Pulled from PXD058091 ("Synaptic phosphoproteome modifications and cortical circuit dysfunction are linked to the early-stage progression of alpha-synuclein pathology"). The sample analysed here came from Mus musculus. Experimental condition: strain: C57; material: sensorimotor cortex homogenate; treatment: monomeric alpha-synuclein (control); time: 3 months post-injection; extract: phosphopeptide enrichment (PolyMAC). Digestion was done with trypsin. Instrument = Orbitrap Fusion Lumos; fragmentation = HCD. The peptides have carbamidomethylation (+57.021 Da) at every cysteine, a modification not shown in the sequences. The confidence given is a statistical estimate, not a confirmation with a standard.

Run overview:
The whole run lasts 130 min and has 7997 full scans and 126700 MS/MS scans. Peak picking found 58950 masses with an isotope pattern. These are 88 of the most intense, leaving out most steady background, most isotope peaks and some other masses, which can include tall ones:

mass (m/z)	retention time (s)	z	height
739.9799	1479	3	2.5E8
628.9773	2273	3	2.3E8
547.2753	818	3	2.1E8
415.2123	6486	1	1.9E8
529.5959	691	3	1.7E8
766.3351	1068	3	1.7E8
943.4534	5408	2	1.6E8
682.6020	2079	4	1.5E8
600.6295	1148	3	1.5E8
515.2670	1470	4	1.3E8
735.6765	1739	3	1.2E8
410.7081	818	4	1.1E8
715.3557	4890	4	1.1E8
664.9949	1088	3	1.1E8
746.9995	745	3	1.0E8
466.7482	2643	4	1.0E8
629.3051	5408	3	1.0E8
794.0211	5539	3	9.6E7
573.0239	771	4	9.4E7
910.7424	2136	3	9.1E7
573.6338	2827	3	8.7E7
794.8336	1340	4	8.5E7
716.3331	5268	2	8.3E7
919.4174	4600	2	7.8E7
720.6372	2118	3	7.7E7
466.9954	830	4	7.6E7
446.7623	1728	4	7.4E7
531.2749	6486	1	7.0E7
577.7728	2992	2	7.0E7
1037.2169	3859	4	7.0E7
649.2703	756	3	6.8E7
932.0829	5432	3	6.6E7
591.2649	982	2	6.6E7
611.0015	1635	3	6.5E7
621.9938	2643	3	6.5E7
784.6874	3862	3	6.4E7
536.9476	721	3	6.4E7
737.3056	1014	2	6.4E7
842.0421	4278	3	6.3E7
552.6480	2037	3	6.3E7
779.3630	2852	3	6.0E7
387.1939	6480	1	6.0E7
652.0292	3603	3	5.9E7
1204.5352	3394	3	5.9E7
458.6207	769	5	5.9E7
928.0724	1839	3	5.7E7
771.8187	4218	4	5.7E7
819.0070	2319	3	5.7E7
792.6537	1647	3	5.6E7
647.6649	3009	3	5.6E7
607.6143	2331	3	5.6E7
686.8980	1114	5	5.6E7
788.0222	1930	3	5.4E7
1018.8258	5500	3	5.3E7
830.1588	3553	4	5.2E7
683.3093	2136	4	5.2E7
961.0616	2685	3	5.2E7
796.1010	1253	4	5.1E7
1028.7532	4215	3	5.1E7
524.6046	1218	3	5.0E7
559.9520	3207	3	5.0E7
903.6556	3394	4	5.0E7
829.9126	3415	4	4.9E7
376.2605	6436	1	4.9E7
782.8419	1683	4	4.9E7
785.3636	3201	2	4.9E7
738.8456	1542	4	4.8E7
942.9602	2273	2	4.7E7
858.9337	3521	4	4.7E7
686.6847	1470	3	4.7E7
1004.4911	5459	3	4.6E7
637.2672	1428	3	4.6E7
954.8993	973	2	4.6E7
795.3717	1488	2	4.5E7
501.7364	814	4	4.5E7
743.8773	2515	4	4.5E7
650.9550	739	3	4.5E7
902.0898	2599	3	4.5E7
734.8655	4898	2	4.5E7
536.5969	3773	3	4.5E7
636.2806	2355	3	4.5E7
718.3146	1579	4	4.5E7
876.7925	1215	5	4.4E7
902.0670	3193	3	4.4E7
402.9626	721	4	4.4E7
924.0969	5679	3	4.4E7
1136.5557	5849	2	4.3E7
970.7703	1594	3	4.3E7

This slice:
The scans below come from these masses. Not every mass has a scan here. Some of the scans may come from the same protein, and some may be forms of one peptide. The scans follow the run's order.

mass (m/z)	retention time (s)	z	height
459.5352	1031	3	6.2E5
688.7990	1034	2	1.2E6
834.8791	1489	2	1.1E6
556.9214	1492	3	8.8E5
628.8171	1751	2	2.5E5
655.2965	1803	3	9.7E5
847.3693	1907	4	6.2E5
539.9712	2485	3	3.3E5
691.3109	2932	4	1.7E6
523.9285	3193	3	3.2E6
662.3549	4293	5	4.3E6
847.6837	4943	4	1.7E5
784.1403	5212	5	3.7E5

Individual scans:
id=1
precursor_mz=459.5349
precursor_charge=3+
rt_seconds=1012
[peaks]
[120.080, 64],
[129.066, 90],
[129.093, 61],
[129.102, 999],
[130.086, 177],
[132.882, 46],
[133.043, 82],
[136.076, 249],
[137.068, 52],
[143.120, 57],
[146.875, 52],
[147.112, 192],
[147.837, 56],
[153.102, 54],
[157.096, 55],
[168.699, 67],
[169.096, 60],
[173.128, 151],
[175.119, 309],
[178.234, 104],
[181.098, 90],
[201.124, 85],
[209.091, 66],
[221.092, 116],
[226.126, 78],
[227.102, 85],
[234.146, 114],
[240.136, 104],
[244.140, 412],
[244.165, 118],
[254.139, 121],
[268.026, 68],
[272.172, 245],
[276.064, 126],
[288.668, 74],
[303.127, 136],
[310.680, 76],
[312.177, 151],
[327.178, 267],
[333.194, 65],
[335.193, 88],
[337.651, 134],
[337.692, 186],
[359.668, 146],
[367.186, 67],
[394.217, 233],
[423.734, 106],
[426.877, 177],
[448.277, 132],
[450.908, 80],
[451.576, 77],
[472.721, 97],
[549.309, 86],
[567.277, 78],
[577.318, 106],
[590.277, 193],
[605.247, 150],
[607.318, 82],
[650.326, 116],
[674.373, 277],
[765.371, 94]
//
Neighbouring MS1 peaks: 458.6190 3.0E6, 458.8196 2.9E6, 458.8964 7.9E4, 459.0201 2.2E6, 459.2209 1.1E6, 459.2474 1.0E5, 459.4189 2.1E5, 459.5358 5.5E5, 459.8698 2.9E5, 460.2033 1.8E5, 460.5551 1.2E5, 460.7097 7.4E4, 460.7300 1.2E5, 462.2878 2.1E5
Call: RST(ph)PT(ph)PELTSK, 0.85; or RS(ph)TPT(ph)PELTSK, 0.10
Source protein: SH3-containing GRB2-like protein 3-interacting protein 1 (Sgip1, Q8VD37)
Ion assignments for the leading candidate: y1-H2O at 129.102, y1-NH3 at 130.086, y1 at 147.112, b2-H2O at 226.126, y2 at 234.146, b2 at 244.140, b5-H3PO4++ at 303.127, b3-H3PO4 at 327.178, y3 at 335.193, y6++ at 337.692, prec-H3PO4+++ at 426.877, y4 at 448.277, b8-H3PO4++ at 472.721, y5 at 577.318, b5-H3PO4 at 605.247, y6 at 674.373

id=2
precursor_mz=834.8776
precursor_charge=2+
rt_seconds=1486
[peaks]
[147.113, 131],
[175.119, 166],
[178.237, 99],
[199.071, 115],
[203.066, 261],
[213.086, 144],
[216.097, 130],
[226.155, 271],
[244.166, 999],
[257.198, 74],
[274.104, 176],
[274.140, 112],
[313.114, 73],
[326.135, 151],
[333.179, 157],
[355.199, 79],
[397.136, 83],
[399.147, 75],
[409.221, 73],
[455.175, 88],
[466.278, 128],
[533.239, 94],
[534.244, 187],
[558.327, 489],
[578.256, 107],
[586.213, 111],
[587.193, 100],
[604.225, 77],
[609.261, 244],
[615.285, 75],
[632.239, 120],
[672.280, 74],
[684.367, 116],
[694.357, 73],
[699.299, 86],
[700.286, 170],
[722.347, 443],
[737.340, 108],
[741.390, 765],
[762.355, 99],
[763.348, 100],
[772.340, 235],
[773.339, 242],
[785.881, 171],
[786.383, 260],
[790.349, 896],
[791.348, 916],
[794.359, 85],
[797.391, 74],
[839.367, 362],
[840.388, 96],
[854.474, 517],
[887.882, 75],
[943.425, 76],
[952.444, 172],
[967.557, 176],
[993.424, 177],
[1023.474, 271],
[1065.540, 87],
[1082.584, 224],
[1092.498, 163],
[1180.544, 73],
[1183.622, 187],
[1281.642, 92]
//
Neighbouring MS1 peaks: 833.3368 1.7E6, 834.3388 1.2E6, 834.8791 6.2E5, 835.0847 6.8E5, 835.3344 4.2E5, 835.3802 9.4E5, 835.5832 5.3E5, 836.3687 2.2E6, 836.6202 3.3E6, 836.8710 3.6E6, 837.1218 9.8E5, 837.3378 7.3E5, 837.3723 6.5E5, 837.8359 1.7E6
Call: SDANTDLIGGS(ph)PKGEK, 0.99
Source protein: Monocarboxylate transporter 1 (Slc16a1, P53986)
Ion assignments: y1 at 147.113, b2 at 203.066, int. NT at 216.097, int. PK at 226.155, b3 at 274.104, y3 at 333.179, y5 at 558.327, b6-H2O at 586.213, b6-NH3 at 587.193, b6 at 604.225, y7-H3PO4 at 684.367, b7-H2O at 699.299, b7-NH3 at 700.286, y8-H3PO4 at 741.390, prec-H3PO4++ at 785.881, prec-H3PO4++ 13C at 786.383, y15++ at 791.348, y8 at 839.367, y9-H3PO4 at 854.474, y9 at 952.444, y10-H3PO4 at 967.557, y10 at 1065.540, y11-H3PO4 at 1082.584, y11 at 1180.544, y12-H3PO4 at 1183.622

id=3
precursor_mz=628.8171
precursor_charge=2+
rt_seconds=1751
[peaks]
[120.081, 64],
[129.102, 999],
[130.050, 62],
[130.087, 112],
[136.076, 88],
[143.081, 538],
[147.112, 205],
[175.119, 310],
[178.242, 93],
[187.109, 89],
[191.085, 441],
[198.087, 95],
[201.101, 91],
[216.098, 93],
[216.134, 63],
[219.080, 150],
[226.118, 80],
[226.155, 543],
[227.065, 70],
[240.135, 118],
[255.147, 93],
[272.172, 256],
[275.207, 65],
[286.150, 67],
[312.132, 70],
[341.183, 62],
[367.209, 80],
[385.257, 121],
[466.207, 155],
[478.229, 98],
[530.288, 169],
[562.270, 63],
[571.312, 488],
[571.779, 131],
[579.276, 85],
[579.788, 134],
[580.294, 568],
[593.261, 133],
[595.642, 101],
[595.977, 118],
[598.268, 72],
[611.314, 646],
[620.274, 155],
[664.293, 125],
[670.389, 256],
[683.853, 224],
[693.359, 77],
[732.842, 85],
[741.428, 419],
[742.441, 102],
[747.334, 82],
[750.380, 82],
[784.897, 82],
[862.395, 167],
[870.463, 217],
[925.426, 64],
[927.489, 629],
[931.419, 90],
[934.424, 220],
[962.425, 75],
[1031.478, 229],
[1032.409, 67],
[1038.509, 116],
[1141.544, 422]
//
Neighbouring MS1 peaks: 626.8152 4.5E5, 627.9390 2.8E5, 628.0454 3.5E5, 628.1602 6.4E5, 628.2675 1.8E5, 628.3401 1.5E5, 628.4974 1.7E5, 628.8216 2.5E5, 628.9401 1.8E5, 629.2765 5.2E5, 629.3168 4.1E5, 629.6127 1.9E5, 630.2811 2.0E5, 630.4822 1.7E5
Call: GGSQGEAVGELPR, 0.99
Source protein: 2',3'-cyclic-nucleotide 3'-phosphodiesterase (Cnp, P16330)
Ion assignments: y1 at 175.119, y2-NH3 at 255.147, y2 at 272.172, b4-H2O at 312.132, y3 at 385.257, y6 at 670.389, y7 at 741.428, y8 at 870.463, y9 at 927.489, y10-NH3 at 1038.509

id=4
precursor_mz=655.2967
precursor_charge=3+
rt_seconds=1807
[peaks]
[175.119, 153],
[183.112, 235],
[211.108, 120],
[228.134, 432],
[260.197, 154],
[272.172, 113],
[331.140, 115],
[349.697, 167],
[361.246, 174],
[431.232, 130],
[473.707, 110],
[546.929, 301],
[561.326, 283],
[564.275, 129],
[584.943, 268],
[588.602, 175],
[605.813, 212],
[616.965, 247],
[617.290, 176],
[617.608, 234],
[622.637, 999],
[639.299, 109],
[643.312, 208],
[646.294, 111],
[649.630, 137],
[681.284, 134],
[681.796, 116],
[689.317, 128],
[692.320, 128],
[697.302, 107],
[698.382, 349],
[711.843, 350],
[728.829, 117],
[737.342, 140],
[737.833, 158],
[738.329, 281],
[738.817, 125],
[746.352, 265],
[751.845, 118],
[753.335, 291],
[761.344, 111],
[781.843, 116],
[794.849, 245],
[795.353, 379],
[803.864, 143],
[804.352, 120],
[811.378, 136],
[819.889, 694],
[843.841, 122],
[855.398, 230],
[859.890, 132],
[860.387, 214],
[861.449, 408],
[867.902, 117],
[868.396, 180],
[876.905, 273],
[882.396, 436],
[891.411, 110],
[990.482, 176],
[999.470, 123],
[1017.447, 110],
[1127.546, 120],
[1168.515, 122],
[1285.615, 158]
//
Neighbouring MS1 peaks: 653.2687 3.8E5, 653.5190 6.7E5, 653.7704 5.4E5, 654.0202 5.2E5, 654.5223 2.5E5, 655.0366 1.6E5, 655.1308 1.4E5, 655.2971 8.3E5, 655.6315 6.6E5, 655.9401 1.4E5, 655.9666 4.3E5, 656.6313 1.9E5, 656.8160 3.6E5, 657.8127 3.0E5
Call: LNFS(ph)HGTHEYHAETIK, 0.99
Source protein: Pyruvate kinase PKM (Pkm, P52480)
Ion assignments: b2-NH3 at 211.108, b2 at 228.134, y2 at 260.197, y6++ at 349.697, y3 at 361.246, y7++ at 431.232, y5 at 561.326, y9++ at 564.275, prec-H3PO4+++ at 622.637, y11++ at 643.312, y6 at 698.382, y12++ at 711.843, y13-H3PO4++ at 746.352, b13-H3PO4++ at 753.335, y13++ at 795.353, b14-H3PO4++ at 803.864, y14-H3PO4++ at 819.889, b14-H2O++ at 843.841, b15-H3PO4++ at 860.387, y7 at 861.449, y15-H3PO4++ at 876.905, y8 at 990.482, y9 at 1127.546, b10-H3PO4 at 1168.515, y11 at 1285.615

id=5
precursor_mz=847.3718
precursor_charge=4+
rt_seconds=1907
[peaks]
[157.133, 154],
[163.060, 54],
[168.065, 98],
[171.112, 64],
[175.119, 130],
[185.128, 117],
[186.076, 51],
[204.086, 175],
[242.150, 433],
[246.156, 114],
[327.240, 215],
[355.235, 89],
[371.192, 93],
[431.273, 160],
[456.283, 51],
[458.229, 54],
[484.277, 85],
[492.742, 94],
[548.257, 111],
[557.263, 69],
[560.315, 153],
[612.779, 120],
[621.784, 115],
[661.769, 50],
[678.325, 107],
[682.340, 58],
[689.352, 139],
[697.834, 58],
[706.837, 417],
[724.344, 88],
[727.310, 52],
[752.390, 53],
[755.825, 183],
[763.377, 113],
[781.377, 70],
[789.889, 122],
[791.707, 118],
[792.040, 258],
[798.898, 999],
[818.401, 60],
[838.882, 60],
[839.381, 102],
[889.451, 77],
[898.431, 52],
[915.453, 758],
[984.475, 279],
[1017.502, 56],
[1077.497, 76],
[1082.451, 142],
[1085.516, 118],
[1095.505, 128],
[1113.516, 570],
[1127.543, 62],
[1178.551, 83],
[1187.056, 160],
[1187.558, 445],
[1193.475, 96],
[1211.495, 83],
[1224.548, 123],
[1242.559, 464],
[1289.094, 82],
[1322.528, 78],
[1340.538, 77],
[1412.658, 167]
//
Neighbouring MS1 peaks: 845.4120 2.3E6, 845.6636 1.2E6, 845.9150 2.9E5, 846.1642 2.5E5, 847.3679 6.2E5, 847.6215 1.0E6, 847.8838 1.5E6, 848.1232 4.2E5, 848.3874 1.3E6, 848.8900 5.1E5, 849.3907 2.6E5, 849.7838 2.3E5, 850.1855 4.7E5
Call: QLSESESSLEMDDERYFNEMS(ph)AQGLRPR with an M+2 precursor, 0.40
Source protein: Coiled-coil domain-containing protein 6 (Ccdc6, D3YZP9), if the peptide is right
Ion assignments: y1 at 175.119, b2 at 242.150, b4 at 458.229, y9++ at 548.257, y10++ at 612.779, y9-H2O at 1077.497, y17++ at 1082.451, y9 at 1095.505, y10 at 1224.548

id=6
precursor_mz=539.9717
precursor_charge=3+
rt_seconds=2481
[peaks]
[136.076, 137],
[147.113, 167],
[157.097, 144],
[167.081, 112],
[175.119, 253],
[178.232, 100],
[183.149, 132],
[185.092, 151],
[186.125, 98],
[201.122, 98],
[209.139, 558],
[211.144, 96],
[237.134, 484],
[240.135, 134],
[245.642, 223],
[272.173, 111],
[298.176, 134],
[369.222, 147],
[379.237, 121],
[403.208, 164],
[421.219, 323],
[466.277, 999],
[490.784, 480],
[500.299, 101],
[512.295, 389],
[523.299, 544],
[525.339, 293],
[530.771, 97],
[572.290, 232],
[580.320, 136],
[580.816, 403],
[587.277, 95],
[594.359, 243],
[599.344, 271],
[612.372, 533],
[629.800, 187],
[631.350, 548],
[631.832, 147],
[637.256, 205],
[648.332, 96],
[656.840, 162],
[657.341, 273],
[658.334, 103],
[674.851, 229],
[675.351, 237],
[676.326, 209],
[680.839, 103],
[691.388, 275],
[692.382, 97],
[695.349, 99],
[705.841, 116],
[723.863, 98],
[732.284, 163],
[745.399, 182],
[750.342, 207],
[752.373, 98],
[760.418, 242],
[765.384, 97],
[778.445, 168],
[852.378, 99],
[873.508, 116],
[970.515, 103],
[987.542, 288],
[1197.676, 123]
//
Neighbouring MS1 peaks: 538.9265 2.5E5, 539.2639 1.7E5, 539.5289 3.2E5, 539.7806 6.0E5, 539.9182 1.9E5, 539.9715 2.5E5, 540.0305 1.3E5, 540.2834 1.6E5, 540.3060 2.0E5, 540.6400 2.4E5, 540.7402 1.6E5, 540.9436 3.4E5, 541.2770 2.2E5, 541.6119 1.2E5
Call: HVPSPLNLEEVQKK, 0.99
Source protein: SH3-containing GRB2-like protein 3-interacting protein 1 (Sgip1, Q8VD37)
Ion assignments: y1 at 147.113, a2 at 209.139, b2 at 237.134, int. SPL at 298.176, b4-H2O at 403.208, b4 at 421.219, y10++ at 599.344, b6 at 631.350, y12++ at 691.388, b7 at 745.399, y6 at 760.418, y7 at 873.508, y10 at 1197.676

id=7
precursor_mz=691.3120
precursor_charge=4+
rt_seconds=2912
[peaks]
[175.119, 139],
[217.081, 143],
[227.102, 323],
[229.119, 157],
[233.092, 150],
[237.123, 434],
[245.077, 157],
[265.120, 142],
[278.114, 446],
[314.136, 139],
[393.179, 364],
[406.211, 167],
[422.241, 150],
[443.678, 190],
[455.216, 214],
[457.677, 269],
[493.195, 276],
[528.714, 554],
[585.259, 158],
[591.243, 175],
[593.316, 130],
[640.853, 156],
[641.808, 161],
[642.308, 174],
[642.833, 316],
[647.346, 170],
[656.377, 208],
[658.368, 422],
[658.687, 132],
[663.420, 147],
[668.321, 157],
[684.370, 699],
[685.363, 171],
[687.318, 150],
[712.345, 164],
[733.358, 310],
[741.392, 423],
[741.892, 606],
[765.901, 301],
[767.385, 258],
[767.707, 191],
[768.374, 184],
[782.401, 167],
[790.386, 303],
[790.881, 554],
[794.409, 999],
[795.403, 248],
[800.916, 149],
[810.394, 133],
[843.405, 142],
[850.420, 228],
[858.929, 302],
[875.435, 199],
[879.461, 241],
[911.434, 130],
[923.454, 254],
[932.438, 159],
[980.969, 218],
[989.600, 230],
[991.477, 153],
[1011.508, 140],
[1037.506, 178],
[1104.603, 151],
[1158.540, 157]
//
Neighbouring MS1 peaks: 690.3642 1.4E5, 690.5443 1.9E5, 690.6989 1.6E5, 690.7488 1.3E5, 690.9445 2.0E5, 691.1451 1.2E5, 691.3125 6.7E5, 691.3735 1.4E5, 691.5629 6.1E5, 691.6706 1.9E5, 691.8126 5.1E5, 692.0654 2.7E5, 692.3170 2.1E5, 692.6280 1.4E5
Call: YNSPELDEEGYSIRPEEPGS(ph)TKGK, 0.50; or YNSPELDEEGYSIRPEEPGST(ph)KGK, 0.40
Source protein: SH3-containing GRB2-like protein 3-interacting protein 1 (Sgip1, Q8VD37)
Ion assignments for the leading candidate: b2 at 278.114, int. SPE at 314.136, int. PELD at 455.216, b5 at 591.243, y12-H3PO4++ at 640.853, y7-H3PO4 at 656.377, y13-H3PO4++ at 684.370, y13++ at 733.358, y14-H3PO4++ at 765.901, y15-H3PO4++ at 794.409, y15++ at 843.405, y16-H3PO4++ at 858.929, y17-H3PO4++ at 923.454, y18-H3PO4++ at 980.969, y10-H3PO4 at 1011.508, y19-H3PO4++ at 1037.506

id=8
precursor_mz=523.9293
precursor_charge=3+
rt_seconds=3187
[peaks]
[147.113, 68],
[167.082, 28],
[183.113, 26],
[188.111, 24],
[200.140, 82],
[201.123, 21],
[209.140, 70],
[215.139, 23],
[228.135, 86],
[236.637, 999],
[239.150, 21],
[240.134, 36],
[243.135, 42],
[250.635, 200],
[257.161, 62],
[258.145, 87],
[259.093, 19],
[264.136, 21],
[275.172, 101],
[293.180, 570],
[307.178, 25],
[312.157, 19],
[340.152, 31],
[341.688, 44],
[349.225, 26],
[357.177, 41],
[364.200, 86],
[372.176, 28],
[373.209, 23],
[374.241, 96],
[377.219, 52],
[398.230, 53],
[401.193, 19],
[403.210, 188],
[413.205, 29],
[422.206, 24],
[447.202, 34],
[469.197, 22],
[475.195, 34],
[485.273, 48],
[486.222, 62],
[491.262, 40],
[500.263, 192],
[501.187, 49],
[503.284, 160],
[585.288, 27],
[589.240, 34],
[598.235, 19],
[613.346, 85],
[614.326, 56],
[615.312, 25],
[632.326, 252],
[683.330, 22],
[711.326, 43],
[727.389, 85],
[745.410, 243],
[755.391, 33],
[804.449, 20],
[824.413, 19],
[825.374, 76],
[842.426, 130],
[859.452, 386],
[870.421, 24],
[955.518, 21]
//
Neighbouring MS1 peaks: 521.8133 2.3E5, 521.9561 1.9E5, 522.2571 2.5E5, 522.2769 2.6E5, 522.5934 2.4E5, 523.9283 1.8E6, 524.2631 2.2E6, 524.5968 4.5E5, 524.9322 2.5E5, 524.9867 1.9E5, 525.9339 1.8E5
Call: HVPS(ph)PLNLEEVQK, 0.99
Source protein: SH3-containing GRB2-like protein 3-interacting protein 1 (Sgip1, Q8VD37)
Ion assignments: y1 at 147.113, int. LN-CO at 200.140, a2 at 209.140, int. LE-CO at 215.139, int. LN at 228.135, int. LE at 243.135, b5-H3PO4++ at 250.635, y2-H2O at 257.161, y2-NH3 at 258.145, int. EE at 259.093, y2 at 275.172, b6-H3PO4++ at 307.178, int. NLE at 357.177, b7-H3PO4++ at 364.200, int. LEE at 372.176, y6++ at 373.209, y3 at 374.241, b4-H3PO4 at 403.210, int. PS(ph)PL at 475.195, y4-H2O at 485.273, int. NLEE at 486.222, b5-H3PO4 at 500.263, b4 at 501.187, y4 at 503.284, int. PS(ph)PLN at 589.240, b5 at 598.235, b6-H3PO4 at 613.346, y5 at 632.326, a6 at 683.330, b6 at 711.326, b7-H3PO4 at 727.389, y6 at 745.410, b7 at 825.374, y7-NH3 at 842.426, y7 at 859.452, y8-NH3 at 955.518

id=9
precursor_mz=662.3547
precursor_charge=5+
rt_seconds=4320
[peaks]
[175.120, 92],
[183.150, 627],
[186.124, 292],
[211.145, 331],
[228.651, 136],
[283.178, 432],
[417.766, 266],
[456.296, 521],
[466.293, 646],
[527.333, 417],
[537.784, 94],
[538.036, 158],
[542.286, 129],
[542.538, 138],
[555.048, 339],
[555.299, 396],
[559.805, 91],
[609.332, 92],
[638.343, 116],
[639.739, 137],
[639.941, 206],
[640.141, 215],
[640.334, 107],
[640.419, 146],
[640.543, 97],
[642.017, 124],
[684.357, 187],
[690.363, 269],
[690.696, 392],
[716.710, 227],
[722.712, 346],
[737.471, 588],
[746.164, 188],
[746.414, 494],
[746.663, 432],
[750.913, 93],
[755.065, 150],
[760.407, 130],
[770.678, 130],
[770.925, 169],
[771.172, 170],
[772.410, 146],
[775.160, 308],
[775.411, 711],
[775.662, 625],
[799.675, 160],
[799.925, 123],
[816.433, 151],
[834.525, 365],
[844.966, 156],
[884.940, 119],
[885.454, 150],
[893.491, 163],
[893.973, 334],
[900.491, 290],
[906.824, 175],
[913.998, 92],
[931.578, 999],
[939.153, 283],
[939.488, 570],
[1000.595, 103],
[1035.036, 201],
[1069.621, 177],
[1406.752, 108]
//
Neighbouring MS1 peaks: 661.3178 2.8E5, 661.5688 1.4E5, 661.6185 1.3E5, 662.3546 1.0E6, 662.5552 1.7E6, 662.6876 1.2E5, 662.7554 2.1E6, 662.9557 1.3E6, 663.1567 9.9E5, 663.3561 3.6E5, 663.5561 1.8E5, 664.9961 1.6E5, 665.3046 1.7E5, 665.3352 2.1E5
Call: LPPGKPGVGDVSRPFSPPIHSSS(ph)PPPIAPLAR, 0.55; or LPPGKPGVGDVSRPFSPPIHS(ph)SSPPPIAPLAR, 0.25; or LPPGKPGVGDVSRPFSPPIHSS(ph)SPPPIAPLAR, 0.10
Source protein: SH3-containing GRB2-like protein 3-interacting protein 1 (Sgip1, Q8VD37)
Ion assignments for the leading candidate: y1 at 175.120, a2 at 183.150, b2 at 211.145, y4++ at 228.651, int. PGK at 283.178, y8++ at 417.766, y4 at 456.296, y9++ at 466.293, y5 at 527.333, y31^5 at 639.739, y31^5 13C at 639.941, y31^5 13C2 at 640.141, y6 at 640.419, y7 at 737.471, y8 at 834.525, b17++ at 844.966, b18++ at 893.491, b10-H2O at 900.491, y9 at 931.578, y27+++ at 939.153, y27+++ 13C at 939.488, y10-H3PO4 at 1000.595

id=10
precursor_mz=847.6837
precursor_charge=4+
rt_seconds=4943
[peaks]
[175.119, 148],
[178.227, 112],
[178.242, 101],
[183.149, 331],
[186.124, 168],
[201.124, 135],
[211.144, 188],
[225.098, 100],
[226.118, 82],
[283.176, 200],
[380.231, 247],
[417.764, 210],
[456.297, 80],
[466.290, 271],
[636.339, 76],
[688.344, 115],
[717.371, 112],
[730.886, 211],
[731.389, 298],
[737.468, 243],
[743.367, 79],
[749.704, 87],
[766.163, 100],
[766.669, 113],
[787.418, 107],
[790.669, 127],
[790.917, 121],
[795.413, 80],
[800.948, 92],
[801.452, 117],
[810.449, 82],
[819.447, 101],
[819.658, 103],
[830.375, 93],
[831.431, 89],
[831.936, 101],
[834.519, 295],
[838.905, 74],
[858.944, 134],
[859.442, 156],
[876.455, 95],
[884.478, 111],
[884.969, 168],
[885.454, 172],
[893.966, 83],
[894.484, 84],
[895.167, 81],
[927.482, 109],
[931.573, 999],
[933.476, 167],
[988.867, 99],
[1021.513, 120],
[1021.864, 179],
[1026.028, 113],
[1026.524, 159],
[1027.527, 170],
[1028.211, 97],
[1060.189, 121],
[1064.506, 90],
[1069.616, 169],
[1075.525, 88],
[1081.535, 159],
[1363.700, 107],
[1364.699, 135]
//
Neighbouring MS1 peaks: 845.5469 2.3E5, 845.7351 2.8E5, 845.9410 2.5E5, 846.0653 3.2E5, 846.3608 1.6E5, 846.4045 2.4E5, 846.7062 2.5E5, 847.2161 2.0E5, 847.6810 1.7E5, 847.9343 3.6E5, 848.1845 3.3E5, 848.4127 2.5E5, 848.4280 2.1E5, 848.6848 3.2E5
Call: LPPGKPGVGDVSRPFS(ph)PPIHSSS(ph)PPPIAPLAR, 0.45; or LPPGKPGVGDVSRPFS(ph)PPIHS(ph)SSPPPIAPLAR, 0.30; or LPPGKPGVGDVSRPFS(ph)PPIHSS(ph)SPPPIAPLAR, 0.10
Source protein: SH3-containing GRB2-like protein 3-interacting protein 1 (Sgip1, Q8VD37)
Ion assignments for the leading candidate: y1 at 175.119, a2 at 183.149, b2 at 211.144, int. PGK at 283.176, int. PPGK at 380.231, y8++ at 417.764, y4 at 456.297, y9++ at 466.290, y7 at 737.468, y8 at 834.519, y16++ at 858.944, y16++ 13C at 859.442, b18-H3PO4++ at 884.478, y9 at 931.573, b18++ at 933.476, y19++ at 1064.506, y10-NH3 at 1081.535

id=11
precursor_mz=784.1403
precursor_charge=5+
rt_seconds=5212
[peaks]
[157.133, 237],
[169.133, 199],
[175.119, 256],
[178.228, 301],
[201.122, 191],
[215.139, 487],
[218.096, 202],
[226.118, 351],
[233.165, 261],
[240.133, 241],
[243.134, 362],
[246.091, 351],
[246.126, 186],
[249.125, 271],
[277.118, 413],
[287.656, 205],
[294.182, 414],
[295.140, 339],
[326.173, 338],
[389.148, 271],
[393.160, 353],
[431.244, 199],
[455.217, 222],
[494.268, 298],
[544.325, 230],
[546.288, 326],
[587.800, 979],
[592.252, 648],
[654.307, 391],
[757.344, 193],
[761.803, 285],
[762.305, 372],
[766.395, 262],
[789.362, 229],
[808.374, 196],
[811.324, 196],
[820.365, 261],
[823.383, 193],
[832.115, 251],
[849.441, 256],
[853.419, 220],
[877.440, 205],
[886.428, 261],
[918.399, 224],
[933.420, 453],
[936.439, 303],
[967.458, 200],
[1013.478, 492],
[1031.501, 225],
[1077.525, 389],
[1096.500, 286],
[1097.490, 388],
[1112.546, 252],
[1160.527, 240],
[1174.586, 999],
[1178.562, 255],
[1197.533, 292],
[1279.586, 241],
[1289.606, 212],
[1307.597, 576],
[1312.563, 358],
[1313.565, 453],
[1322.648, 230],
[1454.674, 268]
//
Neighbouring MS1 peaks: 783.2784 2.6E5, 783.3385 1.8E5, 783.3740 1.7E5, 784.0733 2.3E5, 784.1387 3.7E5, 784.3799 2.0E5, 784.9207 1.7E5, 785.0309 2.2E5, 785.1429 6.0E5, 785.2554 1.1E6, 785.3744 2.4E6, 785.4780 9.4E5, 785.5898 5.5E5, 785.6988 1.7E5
Call: AKS(ph)PQPPVEEEDEHFDDTVVCLDTYNCDLHFK with an M+2 precursor, 0.90
Source protein: Heterogeneous nuclear ribonucleoprotein U (Hnrnpu, Q8VEK3)
Ion assignments: y2 at 294.182, int. PVE at 326.173, int. CLD at 389.148, y3 at 431.244, int. PVEE at 455.217, b5-H3PO4 at 494.268, y4 at 544.325, b11-H3PO4++ at 587.800, b5 at 592.252, y7 at 933.420, y8 at 1096.500, b11-H3PO4 at 1174.586, y9 at 1197.533, b12-H3PO4 at 1289.606, y10 at 1312.563, y21-NH3++ at 1313.565

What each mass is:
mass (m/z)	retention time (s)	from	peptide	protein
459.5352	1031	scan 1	RST(ph)PT(ph)PELTSK (site uncertain)	Sgip1
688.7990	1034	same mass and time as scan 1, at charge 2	RST(ph)PT(ph)PELTSK (site uncertain)	Sgip1
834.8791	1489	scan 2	SDANTDLIGGS(ph)PKGEK	Slc16a1
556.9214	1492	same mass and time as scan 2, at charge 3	SDANTDLIGGS(ph)PKGEK	Slc16a1
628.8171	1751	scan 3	GGSQGEAVGELPR	Cnp
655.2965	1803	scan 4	LNFS(ph)HGTHEYHAETIK	Pkm
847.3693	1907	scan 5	QLSESESSLEMDDERYFNEMS(ph)AQGLRPR with an M+2 precursor (only a guess)	Ccdc6, if the peptide is right
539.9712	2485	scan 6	HVPSPLNLEEVQKK	Sgip1
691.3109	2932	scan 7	YNSPELDEEGYSIRPEEPGS(ph)TKGK (site uncertain)	Sgip1
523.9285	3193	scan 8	HVPS(ph)PLNLEEVQK	Sgip1
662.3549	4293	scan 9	LPPGKPGVGDVSRPFSPPIHSSS(ph)PPPIAPLAR (site uncertain)	Sgip1
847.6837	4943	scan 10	LPPGKPGVGDVSRPFS(ph)PPIHSSS(ph)PPPIAPLAR (site uncertain)	Sgip1
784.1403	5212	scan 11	AKS(ph)PQPPVEEEDEHFDDTVVCLDTYNCDLHFK with an M+2 precursor	Hnrnpu

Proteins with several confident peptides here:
- Scans 1, 6, 7, 8, 9 and 10: 5 peptides of SH3-containing GRB2-like protein 3-interacting protein 1 (Sgip1, Q8VD37). These scans cover residues 76-99, 178-188, 368-381 and 469-500 of its 806 residues.